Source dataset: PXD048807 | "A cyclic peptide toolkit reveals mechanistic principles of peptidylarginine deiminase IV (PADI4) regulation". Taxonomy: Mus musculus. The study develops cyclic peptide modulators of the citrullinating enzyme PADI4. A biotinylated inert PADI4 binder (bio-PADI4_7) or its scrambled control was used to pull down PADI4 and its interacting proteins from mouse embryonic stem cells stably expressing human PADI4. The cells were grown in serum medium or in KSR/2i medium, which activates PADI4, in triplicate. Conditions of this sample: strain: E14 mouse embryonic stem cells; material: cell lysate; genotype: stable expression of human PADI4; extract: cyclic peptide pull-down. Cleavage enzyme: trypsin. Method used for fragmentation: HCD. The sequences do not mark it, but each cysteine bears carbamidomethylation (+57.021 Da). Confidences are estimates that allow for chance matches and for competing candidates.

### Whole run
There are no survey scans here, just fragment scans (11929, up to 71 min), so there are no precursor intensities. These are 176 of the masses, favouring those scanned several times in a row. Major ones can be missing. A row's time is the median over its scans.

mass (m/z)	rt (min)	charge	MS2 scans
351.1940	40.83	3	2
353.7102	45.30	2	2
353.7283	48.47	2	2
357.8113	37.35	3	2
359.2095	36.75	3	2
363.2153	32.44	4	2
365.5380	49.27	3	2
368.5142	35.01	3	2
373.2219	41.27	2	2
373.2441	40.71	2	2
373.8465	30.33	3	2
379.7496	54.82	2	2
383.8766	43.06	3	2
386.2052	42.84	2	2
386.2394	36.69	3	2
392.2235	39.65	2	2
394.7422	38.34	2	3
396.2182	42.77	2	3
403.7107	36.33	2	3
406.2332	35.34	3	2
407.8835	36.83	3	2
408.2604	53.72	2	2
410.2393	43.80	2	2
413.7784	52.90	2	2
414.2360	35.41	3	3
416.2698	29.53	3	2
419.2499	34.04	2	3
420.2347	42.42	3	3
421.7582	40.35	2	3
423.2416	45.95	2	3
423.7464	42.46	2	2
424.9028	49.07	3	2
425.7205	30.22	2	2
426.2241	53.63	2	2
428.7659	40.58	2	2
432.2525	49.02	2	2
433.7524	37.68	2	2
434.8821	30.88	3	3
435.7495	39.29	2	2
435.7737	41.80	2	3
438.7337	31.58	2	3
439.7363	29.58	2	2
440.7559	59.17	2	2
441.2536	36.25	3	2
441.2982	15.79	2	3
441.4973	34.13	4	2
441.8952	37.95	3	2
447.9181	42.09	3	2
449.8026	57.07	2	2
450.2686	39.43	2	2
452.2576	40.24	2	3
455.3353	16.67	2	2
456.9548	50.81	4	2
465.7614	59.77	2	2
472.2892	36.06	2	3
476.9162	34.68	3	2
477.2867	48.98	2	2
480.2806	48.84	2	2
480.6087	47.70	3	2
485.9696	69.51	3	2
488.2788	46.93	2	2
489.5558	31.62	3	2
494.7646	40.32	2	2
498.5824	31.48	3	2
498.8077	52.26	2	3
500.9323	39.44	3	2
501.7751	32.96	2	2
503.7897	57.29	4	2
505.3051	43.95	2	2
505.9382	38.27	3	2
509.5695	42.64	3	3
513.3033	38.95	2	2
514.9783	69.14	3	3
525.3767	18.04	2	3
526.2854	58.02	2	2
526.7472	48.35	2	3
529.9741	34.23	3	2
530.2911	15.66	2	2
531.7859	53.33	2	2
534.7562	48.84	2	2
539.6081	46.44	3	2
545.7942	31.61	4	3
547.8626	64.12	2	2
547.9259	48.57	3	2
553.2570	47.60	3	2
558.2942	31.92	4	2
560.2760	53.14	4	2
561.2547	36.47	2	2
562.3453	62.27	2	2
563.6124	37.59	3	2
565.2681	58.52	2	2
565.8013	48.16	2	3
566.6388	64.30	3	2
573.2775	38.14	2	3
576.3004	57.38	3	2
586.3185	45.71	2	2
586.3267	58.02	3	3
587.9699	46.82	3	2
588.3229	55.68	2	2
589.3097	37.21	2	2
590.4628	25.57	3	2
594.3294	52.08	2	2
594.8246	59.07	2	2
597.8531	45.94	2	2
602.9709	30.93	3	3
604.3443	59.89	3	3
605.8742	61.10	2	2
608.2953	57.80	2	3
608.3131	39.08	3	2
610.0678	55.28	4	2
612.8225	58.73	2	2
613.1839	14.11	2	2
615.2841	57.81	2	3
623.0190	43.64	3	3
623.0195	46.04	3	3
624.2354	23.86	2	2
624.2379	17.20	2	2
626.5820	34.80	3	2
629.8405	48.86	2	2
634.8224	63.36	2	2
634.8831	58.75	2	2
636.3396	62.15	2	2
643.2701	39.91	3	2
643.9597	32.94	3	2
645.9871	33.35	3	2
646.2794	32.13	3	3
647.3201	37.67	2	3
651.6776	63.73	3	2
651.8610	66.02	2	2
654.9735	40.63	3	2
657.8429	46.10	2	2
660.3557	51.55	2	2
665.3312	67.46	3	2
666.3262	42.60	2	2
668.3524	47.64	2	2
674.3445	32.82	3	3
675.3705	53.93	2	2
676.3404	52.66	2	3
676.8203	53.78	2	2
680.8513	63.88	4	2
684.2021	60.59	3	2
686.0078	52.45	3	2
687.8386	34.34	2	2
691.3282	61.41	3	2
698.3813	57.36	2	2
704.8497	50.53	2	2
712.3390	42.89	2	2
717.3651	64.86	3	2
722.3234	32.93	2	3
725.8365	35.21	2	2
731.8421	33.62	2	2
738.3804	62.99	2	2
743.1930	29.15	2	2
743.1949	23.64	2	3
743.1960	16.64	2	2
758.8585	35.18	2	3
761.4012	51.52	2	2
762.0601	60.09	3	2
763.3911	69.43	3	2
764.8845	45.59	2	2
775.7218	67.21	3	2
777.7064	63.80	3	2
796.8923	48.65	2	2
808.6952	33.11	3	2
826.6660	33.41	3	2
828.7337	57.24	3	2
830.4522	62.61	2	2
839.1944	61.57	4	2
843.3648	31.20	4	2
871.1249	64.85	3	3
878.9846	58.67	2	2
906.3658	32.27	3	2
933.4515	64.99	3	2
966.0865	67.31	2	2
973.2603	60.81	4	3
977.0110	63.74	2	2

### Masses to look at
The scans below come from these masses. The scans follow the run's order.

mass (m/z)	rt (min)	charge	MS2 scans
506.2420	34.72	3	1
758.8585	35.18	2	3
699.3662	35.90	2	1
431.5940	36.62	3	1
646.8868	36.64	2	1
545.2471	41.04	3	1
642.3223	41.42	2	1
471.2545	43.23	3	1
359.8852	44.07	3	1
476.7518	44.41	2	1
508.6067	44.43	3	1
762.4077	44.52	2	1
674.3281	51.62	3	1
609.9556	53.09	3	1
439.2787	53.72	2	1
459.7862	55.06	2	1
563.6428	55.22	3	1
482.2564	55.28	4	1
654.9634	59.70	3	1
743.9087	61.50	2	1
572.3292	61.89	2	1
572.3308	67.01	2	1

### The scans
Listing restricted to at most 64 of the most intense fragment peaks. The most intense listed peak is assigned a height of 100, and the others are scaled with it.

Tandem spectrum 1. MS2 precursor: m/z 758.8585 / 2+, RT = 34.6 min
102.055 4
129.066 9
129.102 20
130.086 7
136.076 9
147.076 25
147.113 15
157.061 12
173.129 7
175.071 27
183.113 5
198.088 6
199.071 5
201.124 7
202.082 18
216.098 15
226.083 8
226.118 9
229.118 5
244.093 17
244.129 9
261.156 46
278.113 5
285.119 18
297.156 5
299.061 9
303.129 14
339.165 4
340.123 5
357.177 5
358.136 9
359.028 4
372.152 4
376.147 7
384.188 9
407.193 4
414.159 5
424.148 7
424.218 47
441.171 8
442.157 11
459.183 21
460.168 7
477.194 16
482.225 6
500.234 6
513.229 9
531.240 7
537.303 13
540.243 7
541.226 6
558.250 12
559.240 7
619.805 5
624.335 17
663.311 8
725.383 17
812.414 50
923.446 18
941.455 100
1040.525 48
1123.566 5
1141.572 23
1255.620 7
Likeliest peptide: SSSNTVESTSLYNK
Confidence in the match: 99%
Matched peaks:
mz,ion
102.06,imm. E
129.10,y1-H2O
130.09,y1-NH3
136.08,imm. Y
147.08,a2
147.11,y1
157.06,b2-H2O
173.13,internal TV-CO
175.07,b2
183.11,internal TV-H2O
198.09,internal NT-H2O
201.12,internal TV
202.08,internal SN
216.10,internal NT
229.12,internal VE
244.09,b3-H2O
244.13,y2-NH3
261.16,y2
278.11,internal YN
285.12,internal SNT-H2O
303.13,internal SNT
358.14,b4-H2O
376.15,b4
407.19,y3-NH3
424.22,y3
459.18,b5-H2O
460.17,b5-NH3
477.19,b5
537.30,y4
558.25,b6-H2O
559.24,b6-NH3
624.34,y5
663.31,y12-NH3(2+)
725.38,y6
812.41,y7
923.45,y8-H2O
941.46,y8
1040.53,y9
1123.57,y10-H2O
1141.57,y10
1255.62,y11

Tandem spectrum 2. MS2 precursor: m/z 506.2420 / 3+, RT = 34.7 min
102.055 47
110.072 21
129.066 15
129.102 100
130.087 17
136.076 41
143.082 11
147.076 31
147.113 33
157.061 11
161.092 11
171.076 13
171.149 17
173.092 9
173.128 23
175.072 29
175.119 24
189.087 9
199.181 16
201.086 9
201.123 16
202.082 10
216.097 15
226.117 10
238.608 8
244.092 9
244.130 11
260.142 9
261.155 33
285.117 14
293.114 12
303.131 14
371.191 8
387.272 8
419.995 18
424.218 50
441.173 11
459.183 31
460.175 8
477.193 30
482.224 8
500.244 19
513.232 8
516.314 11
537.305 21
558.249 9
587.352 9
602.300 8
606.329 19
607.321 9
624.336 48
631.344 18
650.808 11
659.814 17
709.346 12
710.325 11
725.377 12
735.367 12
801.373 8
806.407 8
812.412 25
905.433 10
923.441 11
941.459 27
Same neutral mass as scan 1, in a different charge state and at about the same time. The peaks in common include that scan's y1, y2, y3, y4, y5, y6, y7 and y8.
Likeliest peptide: SSSNTVESTSLYNK
Confidence in the match: 99%
Matched peaks:
mz,ion
102.06,imm. E
129.10,y1-H2O
130.09,y1-NH3
136.08,imm. Y
147.08,a2
147.11,y1
157.06,b2-H2O
161.09,internal ST-CO
171.08,internal ST-H2O
173.13,internal TV-CO
175.07,b2
189.09,internal ST
201.12,internal TV
202.08,internal SN
216.10,internal NT
244.09,b3-H2O
244.13,y2-NH3
261.16,y2
285.12,internal SNT-H2O
303.13,internal SNT
424.22,y3
459.18,b5-H2O
477.19,b5
500.24,prec-H2O(3+)
537.31,y4
558.25,b6-H2O
606.33,y5-H2O
624.34,y5
725.38,y6
812.41,y7
923.44,y8-H2O
941.46,y8
Probable second peptide in the scan: VVDRDSEEAEVIR (3+, m/z 506.26): y1 175.12, y3 387.27, y4 516.31, y5 587.35, b7 801.37

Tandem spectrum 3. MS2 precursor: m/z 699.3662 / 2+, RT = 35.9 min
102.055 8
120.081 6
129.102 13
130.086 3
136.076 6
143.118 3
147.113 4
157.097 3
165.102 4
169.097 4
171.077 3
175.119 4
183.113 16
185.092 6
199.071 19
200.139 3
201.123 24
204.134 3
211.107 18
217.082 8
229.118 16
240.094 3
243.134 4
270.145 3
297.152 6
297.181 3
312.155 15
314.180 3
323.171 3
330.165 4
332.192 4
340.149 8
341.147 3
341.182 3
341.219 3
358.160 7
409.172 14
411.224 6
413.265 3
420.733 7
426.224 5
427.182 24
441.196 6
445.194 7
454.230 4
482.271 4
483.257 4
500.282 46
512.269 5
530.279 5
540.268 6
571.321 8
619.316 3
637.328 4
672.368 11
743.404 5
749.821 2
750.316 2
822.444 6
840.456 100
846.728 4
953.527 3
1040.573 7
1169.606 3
Likeliest peptide: EVESLPATAPAQGK
Confidence in the match: 99%
Matched peaks:
mz,ion
102.06,a1
129.10,y1-H2O
130.09,y1-NH3
147.11,y1
169.10,internal PA
199.07,internal ES-H2O
201.12,a2
204.13,y2
211.11,b2-H2O
217.08,internal ES
229.12,b2
270.15,internal PAT
314.18,y3-H2O
330.17,a3
332.19,y3
340.15,b3-H2O
341.18,internal PATA
358.16,b3
420.73,y9(2+)
427.18,b4-H2O
445.19,b4
483.26,y5-NH3
500.28,y5
540.27,b5-H2O
571.32,y6
672.37,y7
743.40,y8
822.44,y9-H2O
840.46,y9
1040.57,y11
1169.61,y12

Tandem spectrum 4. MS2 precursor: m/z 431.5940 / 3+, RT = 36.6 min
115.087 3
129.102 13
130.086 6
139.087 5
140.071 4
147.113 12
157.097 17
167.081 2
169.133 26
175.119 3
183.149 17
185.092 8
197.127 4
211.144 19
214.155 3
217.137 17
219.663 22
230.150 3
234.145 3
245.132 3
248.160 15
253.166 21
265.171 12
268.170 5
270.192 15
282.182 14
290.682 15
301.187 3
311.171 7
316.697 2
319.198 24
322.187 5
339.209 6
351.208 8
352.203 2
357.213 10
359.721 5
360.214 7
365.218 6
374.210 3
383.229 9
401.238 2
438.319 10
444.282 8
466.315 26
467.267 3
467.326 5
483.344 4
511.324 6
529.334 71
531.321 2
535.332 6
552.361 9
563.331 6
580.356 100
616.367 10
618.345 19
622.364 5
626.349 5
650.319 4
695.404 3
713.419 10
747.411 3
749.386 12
Likeliest peptide: LRPVNPSPLATK
Confidence in the match: 99%
Matched peaks:
mz,ion
129.10,y1-H2O
130.09,y1-NH3
147.11,y1
157.10,internal PS-CO
167.08,internal PS-H2O
169.13,internal PV-CO
175.12,b3-H2O(2+)
183.15,internal PL-CO
185.09,internal PS
197.13,internal PV
211.14,internal PL
230.15,y2-H2O
248.16,y2
253.17,b2-NH3
265.17,y5(2+)
270.19,b2
282.18,internal PLA
290.68,b5(2+)
301.19,y3-H2O
311.17,internal PVN
319.20,y3
339.21,b6(2+)
357.21,y7(2+)
374.21,b7-NH3(2+)
383.23,internal PLAT
438.32,a4
466.32,b4
511.32,y5-H2O
529.33,y5
552.36,a5
563.33,b5-NH3
580.36,b5
616.37,y6
695.40,y7-H2O
713.42,y7
747.41,b7-NH3

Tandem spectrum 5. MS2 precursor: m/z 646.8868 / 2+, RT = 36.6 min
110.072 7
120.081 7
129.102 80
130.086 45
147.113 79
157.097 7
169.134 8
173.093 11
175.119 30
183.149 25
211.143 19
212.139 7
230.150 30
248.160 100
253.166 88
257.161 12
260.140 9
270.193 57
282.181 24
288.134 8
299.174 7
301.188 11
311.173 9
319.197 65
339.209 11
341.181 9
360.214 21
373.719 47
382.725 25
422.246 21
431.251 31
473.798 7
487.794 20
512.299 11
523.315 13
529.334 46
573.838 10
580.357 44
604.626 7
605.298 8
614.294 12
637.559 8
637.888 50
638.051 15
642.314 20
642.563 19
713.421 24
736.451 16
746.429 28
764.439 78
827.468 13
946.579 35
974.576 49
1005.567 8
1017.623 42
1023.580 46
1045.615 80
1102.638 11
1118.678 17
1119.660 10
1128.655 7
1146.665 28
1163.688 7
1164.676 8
Same neutral mass as scan 4, at another charge and at about the same time. Recurring here: that scan's b2, b5, b6(2+), y1, y2, y3, y5 and y7.
Likeliest peptide: LRPVNPSPLATK
Confidence in the match: 99%
Matched peaks:
mz,ion
129.10,y1-H2O
130.09,y1-NH3
147.11,y1
173.09,internal AT
183.15,internal PL-CO
211.14,internal PL
230.15,y2-H2O
248.16,y2
253.17,b2-NH3
270.19,b2
282.18,internal PLA
301.19,y3-H2O
311.17,internal PVN
319.20,y3
339.21,b6(2+)
373.72,b7-H2O(2+)
382.73,b7(2+)
422.25,b8-H2O(2+)
431.25,b8(2+)
487.79,b9(2+)
512.30,y10(2+)
523.32,b10(2+)
529.33,y5
573.84,b11(2+)
580.36,b5
637.89,prec-H2O(2+)
713.42,y7
736.45,a7
746.43,b7-H2O
764.44,b7
827.47,y8
946.58,a9
974.58,b9
1005.57,y10-H2O
1017.62,a10
1023.58,y10
1045.62,b10
1128.66,b11-H2O
1146.67,b11

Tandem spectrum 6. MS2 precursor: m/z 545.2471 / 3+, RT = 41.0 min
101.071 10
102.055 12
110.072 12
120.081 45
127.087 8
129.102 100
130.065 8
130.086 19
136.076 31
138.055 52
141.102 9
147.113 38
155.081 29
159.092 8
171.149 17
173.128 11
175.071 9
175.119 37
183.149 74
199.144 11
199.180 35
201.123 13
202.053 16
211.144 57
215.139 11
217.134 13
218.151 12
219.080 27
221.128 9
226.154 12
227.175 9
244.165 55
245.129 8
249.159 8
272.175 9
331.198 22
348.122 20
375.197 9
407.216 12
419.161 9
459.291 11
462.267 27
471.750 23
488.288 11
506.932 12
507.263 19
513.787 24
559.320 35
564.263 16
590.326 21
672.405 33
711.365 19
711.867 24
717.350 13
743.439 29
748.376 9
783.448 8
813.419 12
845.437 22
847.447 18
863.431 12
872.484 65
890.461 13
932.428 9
Likeliest peptide: unassigned

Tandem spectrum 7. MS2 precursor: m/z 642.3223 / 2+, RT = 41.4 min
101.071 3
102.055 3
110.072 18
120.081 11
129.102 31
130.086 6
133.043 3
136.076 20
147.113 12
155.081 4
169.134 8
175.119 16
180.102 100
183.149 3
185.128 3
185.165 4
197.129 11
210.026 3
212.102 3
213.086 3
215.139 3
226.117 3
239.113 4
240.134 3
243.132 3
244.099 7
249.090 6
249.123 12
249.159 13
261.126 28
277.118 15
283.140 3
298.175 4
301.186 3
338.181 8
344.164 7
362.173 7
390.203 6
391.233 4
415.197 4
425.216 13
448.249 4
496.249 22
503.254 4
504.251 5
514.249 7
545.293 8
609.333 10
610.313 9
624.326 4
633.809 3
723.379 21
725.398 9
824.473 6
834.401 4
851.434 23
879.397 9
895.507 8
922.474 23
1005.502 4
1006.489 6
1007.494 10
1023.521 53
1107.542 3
Likeliest peptide: LM[Oxidation]TAQNLASYR
Confidence in the match: 99%
Matched peaks:
mz,ion
101.07,imm. Q
136.08,imm. Y
175.12,y1
185.13,internal LA
197.13,b2-CH4SO
249.09,internal M[Oxidation]T
261.13,b2
298.18,b3-CH4SO
338.18,y2
344.16,b3-H2O
362.17,b3
415.20,b4-H2O
425.22,y3
496.25,y4
503.25,y9-H2O(2+)
609.33,y5
633.81,prec-NH3(2+)
723.38,y6
834.40,y7-NH3
851.43,y7
922.47,y8
1005.50,y9-H2O
1006.49,y9-NH3
1023.52,y9

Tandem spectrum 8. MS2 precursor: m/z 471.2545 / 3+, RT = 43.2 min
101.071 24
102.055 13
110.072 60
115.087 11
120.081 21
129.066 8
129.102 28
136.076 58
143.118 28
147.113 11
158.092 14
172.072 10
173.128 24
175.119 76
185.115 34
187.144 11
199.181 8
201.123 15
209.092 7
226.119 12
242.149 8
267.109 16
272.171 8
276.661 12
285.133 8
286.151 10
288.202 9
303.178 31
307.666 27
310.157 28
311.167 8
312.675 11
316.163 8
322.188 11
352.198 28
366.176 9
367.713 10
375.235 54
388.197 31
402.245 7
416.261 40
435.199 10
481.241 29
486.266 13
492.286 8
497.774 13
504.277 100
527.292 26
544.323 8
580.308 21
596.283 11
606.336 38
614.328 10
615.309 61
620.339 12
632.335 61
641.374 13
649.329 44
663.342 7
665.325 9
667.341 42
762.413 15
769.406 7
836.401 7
Likeliest peptide: TLHEVSLQESIR
Confidence in the match: 99%
Matched peaks:
mz,ion
101.07,imm. Q
102.06,imm. E
110.07,imm. H
158.09,y1-NH3
173.13,internal SL-CO
175.12,y1
187.14,a2
201.12,internal SL
242.15,internal LQ
267.11,internal HE
288.20,y2
307.67,y5-H2O(2+)
352.20,b3
366.18,internal HEV
375.24,y3
481.24,b4
486.27,y4-H2O
504.28,y4
580.31,b5
614.33,y5-H2O
615.31,y5-NH3
632.34,y5
649.33,b6-H2O
667.34,b6
762.41,b7-H2O

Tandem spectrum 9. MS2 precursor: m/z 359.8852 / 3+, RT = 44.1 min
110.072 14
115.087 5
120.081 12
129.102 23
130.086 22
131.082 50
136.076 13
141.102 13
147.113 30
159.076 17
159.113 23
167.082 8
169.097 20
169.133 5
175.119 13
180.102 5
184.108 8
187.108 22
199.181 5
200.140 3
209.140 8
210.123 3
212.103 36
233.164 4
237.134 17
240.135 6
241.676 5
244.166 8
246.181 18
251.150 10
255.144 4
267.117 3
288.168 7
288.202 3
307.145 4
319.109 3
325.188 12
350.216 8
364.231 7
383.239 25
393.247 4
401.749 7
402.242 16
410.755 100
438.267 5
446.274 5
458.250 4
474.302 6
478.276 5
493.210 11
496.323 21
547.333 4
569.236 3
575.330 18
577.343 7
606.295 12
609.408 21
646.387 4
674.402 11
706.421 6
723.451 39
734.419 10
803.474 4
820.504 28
Likeliest peptide: VSAPNLLHVK
Confidence in the match: 99%
Matched peaks:
mz,ion
110.07,imm. H
129.10,y1-H2O
130.09,y1-NH3
131.08,internal SA-CO
147.11,y1
159.08,internal SA
159.11,a2
169.10,b2-H2O
184.11,internal PN-CO
187.11,b2
209.14,internal HV-CO
212.10,internal PN
237.13,internal HV
240.14,b3-H2O
246.18,y2
251.15,internal LH
325.19,internal PNL
350.22,internal LHV
364.23,internal LLH
383.24,y3
402.24,y7-NH3(2+)
410.76,y7(2+)
446.27,y8(2+)
478.28,internal NLLH
496.32,y4
575.33,internal PNLLH
609.41,y5
674.40,internal PNLLHV
706.42,y6-NH3
723.45,y6
803.47,y7-NH3
820.50,y7

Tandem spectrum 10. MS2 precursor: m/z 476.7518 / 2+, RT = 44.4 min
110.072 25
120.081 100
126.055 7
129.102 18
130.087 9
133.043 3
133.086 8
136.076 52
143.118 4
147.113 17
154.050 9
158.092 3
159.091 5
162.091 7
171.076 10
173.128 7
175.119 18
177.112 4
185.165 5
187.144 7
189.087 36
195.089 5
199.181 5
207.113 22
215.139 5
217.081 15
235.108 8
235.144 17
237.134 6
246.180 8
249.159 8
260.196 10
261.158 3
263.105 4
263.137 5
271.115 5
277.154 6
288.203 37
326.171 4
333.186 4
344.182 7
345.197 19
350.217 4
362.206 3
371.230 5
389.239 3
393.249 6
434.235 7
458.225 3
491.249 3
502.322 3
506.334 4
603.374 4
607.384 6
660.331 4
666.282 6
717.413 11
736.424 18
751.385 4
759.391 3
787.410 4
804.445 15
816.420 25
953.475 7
Likeliest peptide: SEETLFVK
Confidence in the match: 99%
Matched peaks:
mz,ion
120.08,imm. F
129.10,y1-H2O
130.09,y1-NH3
147.11,y1
189.09,a2
217.08,b2
246.18,y2
326.17,internal ETL-H2O
344.18,internal ETL
362.21,internal TLF
393.25,y3
491.25,internal ETLF
506.33,y4
607.38,y5
736.42,y6

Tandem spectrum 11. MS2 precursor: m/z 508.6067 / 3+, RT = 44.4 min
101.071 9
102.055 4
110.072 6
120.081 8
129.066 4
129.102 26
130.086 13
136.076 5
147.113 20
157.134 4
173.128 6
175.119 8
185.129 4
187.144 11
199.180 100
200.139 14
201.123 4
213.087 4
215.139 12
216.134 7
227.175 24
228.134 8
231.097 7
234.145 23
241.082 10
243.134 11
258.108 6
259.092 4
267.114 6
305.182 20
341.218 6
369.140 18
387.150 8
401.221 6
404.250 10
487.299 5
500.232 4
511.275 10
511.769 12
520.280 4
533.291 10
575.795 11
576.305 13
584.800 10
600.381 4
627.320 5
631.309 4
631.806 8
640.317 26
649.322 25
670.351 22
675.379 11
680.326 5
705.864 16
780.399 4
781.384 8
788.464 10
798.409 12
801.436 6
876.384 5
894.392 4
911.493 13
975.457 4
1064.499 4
Likeliest peptide: LLEEQLQHEVASK
Confidence in the match: 99%
Matched peaks:
mz,ion
101.07,imm. Q
102.06,imm. E
110.07,imm. H
129.10,y1-H2O
130.09,y1-NH3
147.11,y1
199.18,a2
215.14,internal LE-CO
216.13,y2-H2O
227.18,b2
231.10,internal EE-CO
234.15,y2
241.08,internal EE-H2O
243.13,internal LE
258.11,internal EQ
259.09,internal EE
305.18,y3
369.14,internal EEQ-H2O
387.15,internal EEQ
404.25,y4
500.23,internal LEEQ
511.28,y9-H2O(2+)
511.77,y9-NH3(2+)
520.28,y9(2+)
533.29,y5
575.80,y10-H2O(2+)
584.80,y10(2+)
640.32,y11-H2O(2+)
649.32,y11(2+)
670.35,y6
705.86,y12(2+)
780.40,y7-H2O
781.38,y7-NH3
798.41,y7
911.49,y8

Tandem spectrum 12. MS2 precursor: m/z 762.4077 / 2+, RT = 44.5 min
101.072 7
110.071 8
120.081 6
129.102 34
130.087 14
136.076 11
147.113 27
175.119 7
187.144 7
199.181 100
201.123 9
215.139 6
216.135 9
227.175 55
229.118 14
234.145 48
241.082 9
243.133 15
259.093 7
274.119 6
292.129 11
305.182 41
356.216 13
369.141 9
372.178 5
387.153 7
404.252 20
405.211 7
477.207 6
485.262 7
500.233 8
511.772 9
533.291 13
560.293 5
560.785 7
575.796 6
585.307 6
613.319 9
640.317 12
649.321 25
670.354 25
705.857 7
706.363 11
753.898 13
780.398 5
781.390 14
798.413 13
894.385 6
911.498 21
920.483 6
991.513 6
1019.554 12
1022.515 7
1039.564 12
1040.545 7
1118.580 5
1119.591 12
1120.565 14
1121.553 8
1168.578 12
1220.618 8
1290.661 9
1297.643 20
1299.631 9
The same neutral mass as scan 11, in a different charge state and at about the same time. Shared peaks include scan 11's y3, y4, y5, y6, y7, y8, y11(2+) and y12(2+).
Likeliest peptide: LLEEQLQHEVASK
Confidence in the match: 99%
Matched peaks:
mz,ion
101.07,imm. Q
110.07,imm. H
129.10,y1-H2O
130.09,y1-NH3
147.11,y1
199.18,a2
201.12,internal EV-CO
215.14,internal LE-CO
216.14,y2-H2O
227.18,b2
229.12,internal EV
234.15,y2
241.08,internal EE-H2O
243.13,internal LE
259.09,internal EE
305.18,y3
356.22,b3
369.14,internal EEQ-H2O
372.18,internal LEE
387.15,internal EEQ
404.25,y4
485.26,b4
500.23,internal LEEQ
511.77,y9-NH3(2+)
533.29,y5
560.79,b9(2+)
575.80,y10-H2O(2+)
613.32,b5
640.32,y11-H2O(2+)
649.32,y11(2+)
670.35,y6
705.86,y12(2+)
706.36,y12(2+) M+1
753.90,prec-NH3(2+)
780.40,y7-H2O
781.39,y7-NH3
798.41,y7
911.50,y8
991.51,b8
1022.52,y9-NH3
1039.56,y9
1120.57,b9
1168.58,y10
1290.66,b11
1297.64,y11

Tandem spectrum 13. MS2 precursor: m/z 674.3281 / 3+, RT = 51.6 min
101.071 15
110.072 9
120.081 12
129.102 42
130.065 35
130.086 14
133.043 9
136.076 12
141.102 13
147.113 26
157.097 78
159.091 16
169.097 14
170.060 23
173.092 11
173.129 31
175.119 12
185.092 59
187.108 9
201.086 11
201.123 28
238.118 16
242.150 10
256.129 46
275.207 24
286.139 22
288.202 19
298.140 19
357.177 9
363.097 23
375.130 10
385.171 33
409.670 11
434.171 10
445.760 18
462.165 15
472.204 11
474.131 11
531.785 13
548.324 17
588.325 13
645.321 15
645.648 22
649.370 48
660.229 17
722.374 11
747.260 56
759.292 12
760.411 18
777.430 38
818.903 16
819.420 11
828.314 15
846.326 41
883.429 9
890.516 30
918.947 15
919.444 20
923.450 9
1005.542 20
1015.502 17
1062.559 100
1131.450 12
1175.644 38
Likeliest peptide: SPAESCDVLGDIQTCIKK
Confidence in the match: 98%
Matched peaks:
mz,ion
101.07,imm. Q
129.10,y1-H2O
130.09,y1-NH3
133.04,imm. C(cam)
141.10,internal PA-CO
147.11,y1
157.10,a2
169.10,internal PA
173.09,internal AE-CO
185.09,b2
201.09,internal AE
238.12,b3-H2O
242.15,internal IQ
256.13,b3
275.21,y2
286.14,internal LGD
298.14,internal PAE
357.18,a4
363.10,internal SCD
385.17,b4
445.76,y7(2+)
462.17,internal SCDV
472.20,b5
531.79,y9(2+)
548.32,y4
588.33,y10(2+)
649.37,y5
660.23,internal PAESCD
747.26,b7
777.43,y6
818.90,y14(2+)
828.31,b8-H2O
846.33,b8
883.43,y15(2+)
890.52,y7
918.95,y16(2+)
919.44,y16(2+) M+1
1005.54,y8
1062.56,y9
1131.45,b11
1175.64,y10

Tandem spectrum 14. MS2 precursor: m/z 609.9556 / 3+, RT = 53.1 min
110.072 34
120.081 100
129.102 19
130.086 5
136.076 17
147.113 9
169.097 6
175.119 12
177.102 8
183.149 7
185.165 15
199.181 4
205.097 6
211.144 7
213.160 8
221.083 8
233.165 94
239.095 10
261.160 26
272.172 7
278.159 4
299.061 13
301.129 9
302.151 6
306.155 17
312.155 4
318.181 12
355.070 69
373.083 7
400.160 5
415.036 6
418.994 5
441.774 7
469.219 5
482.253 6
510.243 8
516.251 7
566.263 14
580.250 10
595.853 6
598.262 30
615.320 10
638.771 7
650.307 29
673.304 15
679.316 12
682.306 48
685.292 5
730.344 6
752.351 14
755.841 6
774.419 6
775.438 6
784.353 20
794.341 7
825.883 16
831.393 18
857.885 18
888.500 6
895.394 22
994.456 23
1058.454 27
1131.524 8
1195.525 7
Likeliest peptide: IFGFPAHYTDVSNM[Oxidation]GR
Confidence in the match: 99%
Matched peaks:
mz,ion
110.07,imm. H
120.08,imm. F
136.08,imm. Y
169.10,internal PA
175.12,y1
177.10,internal FG-CO
205.10,internal FG
233.17,a2
261.16,b2
301.13,internal HY
302.15,internal GFP
306.16,internal PAH
318.18,b3
469.22,internal PAHY
516.25,y5-CH4SO
566.26,b10-H2O(2+)
580.25,y5
598.26,y10(2+)
615.32,y6-CH4SO
650.31,y12-CH4SO(2+)
673.30,y12-H2O(2+)
679.32,y6
682.31,y12(2+)
685.29,internal PAHYTD
730.34,y7-CH4SO
752.35,y14-CH4SO(2+)
755.84,y13(2+)
784.35,y14(2+)
794.34,y7
825.88,y15-CH4SO(2+)
831.39,y8-CH4SO
857.89,y15(2+)
895.39,y8
994.46,y9-CH4SO
1058.45,y9
1131.52,b10-H2O
1195.53,y10

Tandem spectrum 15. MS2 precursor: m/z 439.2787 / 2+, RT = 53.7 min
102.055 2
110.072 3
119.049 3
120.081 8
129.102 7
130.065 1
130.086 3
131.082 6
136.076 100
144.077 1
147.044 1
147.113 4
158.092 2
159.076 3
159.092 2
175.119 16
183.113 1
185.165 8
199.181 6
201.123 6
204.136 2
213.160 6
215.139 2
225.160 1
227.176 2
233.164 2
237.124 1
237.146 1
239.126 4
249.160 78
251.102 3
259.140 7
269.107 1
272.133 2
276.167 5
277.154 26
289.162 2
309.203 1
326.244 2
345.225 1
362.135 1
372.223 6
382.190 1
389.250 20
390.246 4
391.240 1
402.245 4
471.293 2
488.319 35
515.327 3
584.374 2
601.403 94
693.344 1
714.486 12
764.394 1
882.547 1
Likeliest peptide: YLLVLTR
Confidence in the match: 99%
Matched peaks:
mz,ion
136.08,imm. Y
158.09,y1-NH3
175.12,y1
185.17,internal LV-CO
199.18,internal LL-CO
213.16,internal LV
215.14,internal LT
227.18,internal LL
249.16,a2
276.17,y2
277.15,b2
326.24,internal LLV
389.25,y3
471.29,b4-H2O
488.32,y4
601.40,y5
714.49,y6

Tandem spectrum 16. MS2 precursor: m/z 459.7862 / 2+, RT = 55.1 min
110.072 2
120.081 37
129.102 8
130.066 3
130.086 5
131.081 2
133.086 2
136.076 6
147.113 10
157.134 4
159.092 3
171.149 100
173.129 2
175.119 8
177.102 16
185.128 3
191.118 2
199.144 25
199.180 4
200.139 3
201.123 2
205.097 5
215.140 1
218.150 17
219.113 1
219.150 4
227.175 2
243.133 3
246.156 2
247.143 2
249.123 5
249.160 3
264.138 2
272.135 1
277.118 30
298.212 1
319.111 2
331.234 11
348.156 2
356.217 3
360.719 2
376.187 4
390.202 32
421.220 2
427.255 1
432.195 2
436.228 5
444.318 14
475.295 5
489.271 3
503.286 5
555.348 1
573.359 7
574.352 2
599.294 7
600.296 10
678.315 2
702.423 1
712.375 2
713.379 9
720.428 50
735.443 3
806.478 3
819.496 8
Likeliest peptide: VVFELIAK
Confidence in the match: 99%
Matched peaks:
mz,ion
120.08,imm. F
129.10,y1-H2O
130.09,y1-NH3
147.11,y1
157.13,internal IA-CO
171.15,a2
185.13,internal IA
199.14,b2
199.18,internal LI-CO
200.14,y2-H2O
201.12,y2-NH3
215.14,internal EL-CO
218.15,y2
219.15,internal VF-CO
227.18,internal LI
243.13,internal EL
247.14,internal VF
249.12,internal FE-CO
277.12,internal FE
298.21,internal LIA
331.23,y3
356.22,internal ELI
360.72,y6(2+)
376.19,internal VFE
390.20,internal FEL
427.26,internal ELIA
444.32,y4
489.27,internal VFEL
503.29,internal FELI
555.35,y5-H2O
573.36,y5
702.42,y6-H2O
720.43,y6
819.50,y7

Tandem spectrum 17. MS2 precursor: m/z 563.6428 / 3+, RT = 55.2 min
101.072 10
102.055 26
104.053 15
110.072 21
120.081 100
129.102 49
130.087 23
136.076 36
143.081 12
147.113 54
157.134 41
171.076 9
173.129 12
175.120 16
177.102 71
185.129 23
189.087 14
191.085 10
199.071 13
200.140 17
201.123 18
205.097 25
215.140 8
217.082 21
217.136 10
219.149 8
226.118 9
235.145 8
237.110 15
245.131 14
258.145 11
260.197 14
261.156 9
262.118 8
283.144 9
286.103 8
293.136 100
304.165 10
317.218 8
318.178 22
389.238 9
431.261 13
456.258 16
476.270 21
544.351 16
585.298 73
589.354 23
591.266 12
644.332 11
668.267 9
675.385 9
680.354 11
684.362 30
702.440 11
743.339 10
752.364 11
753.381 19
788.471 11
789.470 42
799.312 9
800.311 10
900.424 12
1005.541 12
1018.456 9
Likeliest peptide: REGLEVSESLLSLEK
Confidence in the match: 99%
Matched peaks:
mz,ion
102.06,imm. E
129.10,y1-H2O
130.09,y1-NH3
147.11,y1
258.15,y2-H2O
389.24,y3
456.26,b4
476.27,y4
585.30,b5
589.35,y5
684.36,b6
702.44,y6
753.38,b7-H2O
789.47,y7
1005.54,y9

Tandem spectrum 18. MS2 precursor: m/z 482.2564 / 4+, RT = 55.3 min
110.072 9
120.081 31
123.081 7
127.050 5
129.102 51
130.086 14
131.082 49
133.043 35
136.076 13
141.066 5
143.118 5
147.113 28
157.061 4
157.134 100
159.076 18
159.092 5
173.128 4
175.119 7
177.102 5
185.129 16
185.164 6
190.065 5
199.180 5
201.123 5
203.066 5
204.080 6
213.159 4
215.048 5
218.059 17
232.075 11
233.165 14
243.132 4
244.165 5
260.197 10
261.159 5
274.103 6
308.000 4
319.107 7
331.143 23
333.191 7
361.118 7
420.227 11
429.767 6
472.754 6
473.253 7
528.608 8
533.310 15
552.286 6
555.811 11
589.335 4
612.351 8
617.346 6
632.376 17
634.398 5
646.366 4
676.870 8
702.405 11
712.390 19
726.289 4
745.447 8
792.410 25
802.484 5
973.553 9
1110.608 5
Likeliest peptide: AISACAELHDLKEEVLK
Confidence in the match: 99%
Matched peaks:
mz,ion
110.07,imm. H
129.10,y1-H2O
130.09,y1-NH3
133.04,imm. C(cam)
147.11,y1
157.13,a2
185.13,b2
244.17,a3
260.20,y2
319.11,internal SAC
361.12,internal CAE
429.77,y7(2+)
528.61,y13(3+)
552.29,y14(3+)
555.81,y9(2+)
612.35,y10(2+)
617.35,y5
676.87,y11(2+)
712.39,y12(2+)
745.45,y6
792.41,y13(2+)
973.55,y8
1110.61,y9

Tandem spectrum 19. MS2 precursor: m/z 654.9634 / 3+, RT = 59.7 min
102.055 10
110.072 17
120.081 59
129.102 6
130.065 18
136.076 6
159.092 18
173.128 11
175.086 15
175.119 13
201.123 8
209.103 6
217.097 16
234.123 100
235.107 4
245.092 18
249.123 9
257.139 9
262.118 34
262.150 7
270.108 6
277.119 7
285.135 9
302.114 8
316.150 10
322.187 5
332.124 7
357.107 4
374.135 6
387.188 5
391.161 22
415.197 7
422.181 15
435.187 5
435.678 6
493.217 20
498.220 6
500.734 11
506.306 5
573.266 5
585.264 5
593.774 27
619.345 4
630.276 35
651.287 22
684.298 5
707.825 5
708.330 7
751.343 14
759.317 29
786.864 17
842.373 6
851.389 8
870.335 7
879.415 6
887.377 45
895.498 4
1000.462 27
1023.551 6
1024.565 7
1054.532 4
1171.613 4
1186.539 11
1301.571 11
Likeliest peptide: NFEASLDWLQEHACSR
Confidence in the match: 99%
Matched peaks:
mz,ion
102.06,imm. E
110.07,imm. H
120.08,imm. F
159.09,imm. W
173.13,internal SL-CO
175.12,y1
201.12,internal SL
209.10,internal HA
234.12,a2
245.09,b2-NH3
249.12,internal FE-CO
262.12,b2
262.15,y2
277.12,internal FE
302.11,internal DW
316.15,internal SLD
374.14,b3-NH3
387.19,internal ASLD
391.16,b3
415.20,internal LDW
422.18,y3
435.19,y7-H2O(2+)
435.68,y7-NH3(2+)
493.22,y4
500.73,y8(2+)
585.26,y9-NH3(2+)
593.77,y9(2+)
630.28,y5
651.29,y10(2+)
707.83,y11(2+)
708.33,y11(2+) M+1
751.34,y12(2+)
759.32,y6
786.86,y13(2+)
851.39,y14(2+)
887.38,y7
1000.46,y8
1186.54,y9
1301.57,y10

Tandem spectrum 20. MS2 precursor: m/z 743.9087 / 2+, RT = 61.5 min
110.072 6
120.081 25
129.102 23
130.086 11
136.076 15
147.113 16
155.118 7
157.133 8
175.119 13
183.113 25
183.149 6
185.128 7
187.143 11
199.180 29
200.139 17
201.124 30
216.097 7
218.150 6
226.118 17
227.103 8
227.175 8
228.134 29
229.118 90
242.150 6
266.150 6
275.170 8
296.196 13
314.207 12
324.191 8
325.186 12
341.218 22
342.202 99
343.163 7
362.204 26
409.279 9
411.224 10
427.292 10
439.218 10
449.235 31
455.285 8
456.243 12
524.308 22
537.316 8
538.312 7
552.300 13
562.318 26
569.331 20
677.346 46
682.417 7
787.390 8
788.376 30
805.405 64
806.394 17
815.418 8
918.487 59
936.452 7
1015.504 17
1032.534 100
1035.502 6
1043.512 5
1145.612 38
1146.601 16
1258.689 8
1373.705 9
Likeliest peptide: IDLLNLQDLSSGAK
Confidence in the match: 99%
Matched peaks:
mz,ion
129.10,y1-H2O
130.09,y1-NH3
147.11,y1
199.18,internal LL-CO
200.14,y2-H2O
201.12,a2
216.10,internal SGA
218.15,y2
227.18,internal LL
228.13,internal LN
229.12,b2
242.15,internal LQ
275.17,y3
314.21,a3
324.19,b3-H2O
341.22,internal LLN
342.20,b3
362.20,y4
427.29,a4
449.24,y5
455.29,b4
456.24,internal DLLN
552.30,b5-NH3
562.32,y6
569.33,b5
677.35,y7
682.42,b6
787.39,y8-H2O
788.38,y8-NH3
805.41,y8
918.49,y9
1015.50,y10-NH3
1032.53,y10
1145.61,y11
1258.69,y12

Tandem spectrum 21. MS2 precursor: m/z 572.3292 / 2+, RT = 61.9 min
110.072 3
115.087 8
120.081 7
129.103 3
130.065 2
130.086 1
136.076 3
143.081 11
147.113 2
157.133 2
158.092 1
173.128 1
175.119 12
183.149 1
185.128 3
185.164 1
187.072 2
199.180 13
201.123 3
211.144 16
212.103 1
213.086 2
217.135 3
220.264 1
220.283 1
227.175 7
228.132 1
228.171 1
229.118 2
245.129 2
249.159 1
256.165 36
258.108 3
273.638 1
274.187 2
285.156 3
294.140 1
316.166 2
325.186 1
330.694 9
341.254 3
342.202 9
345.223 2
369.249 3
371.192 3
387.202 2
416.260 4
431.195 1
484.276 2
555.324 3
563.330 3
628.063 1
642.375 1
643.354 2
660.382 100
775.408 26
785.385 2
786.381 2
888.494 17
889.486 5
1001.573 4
Likeliest peptide: AALLDPFAAVR
Confidence in the match: 99%
Matched peaks:
mz,ion
115.09,a2
120.08,imm. F
143.08,b2
157.13,internal AL-CO
158.09,y1-NH3
175.12,y1
185.13,internal AL
199.18,internal LL-CO
201.12,internal LD-CO
213.09,internal DP
217.14,internal PF-CO
227.18,internal LL
228.17,a3
229.12,internal LD
245.13,internal PF
256.17,b3
274.19,y2
316.17,internal PFA
330.69,y6(2+)
341.25,a4
342.20,internal LLD
345.22,y3
369.25,b4
387.20,internal PFAA
416.26,y4
484.28,b5
563.33,y5
643.35,y6-NH3
660.38,y6
775.41,y7
888.49,y8
1001.57,y9

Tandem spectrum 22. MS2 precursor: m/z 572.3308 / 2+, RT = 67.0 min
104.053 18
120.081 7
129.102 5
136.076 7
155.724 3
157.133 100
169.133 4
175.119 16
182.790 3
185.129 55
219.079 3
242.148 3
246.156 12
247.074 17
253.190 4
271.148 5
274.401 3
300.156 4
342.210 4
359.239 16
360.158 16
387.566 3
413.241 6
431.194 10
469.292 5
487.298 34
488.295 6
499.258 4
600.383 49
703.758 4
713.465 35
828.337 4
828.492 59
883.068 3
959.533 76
Likeliest peptide: ALMDLLQLAR
Confidence in the match: 99%
Matched peaks:
mz,ion
104.05,imm. M
157.13,a2
175.12,y1
185.13,b2
219.08,internal MD-CO
242.15,internal LQ
246.16,y2
247.07,internal MD
342.21,y3-NH3
359.24,y3
360.16,internal LMD
431.19,b4
487.30,y4
600.38,y5
713.47,y6
828.49,y7
959.53,y8

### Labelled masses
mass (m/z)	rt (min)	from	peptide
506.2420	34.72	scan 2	SSSNTVESTSLYNK
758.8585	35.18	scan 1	SSSNTVESTSLYNK
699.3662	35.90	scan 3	EVESLPATAPAQGK
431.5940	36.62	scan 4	LRPVNPSPLATK
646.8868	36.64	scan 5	LRPVNPSPLATK
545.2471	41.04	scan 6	unknown
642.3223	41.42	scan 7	LM[Oxidation]TAQNLASYR
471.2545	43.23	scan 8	TLHEVSLQESIR
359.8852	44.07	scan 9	VSAPNLLHVK
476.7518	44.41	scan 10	SEETLFVK
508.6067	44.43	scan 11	LLEEQLQHEVASK
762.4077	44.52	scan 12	LLEEQLQHEVASK
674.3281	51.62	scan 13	SPAESCDVLGDIQTCIKK
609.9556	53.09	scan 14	IFGFPAHYTDVSNM[Oxidation]GR
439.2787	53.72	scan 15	YLLVLTR
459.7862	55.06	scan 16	VVFELIAK
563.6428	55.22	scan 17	REGLEVSESLLSLEK
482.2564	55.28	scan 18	AISACAELHDLKEEVLK
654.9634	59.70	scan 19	NFEASLDWLQEHACSR
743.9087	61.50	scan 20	IDLLNLQDLSSGAK
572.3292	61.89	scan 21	AALLDPFAAVR
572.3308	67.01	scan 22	ALMDLLQLAR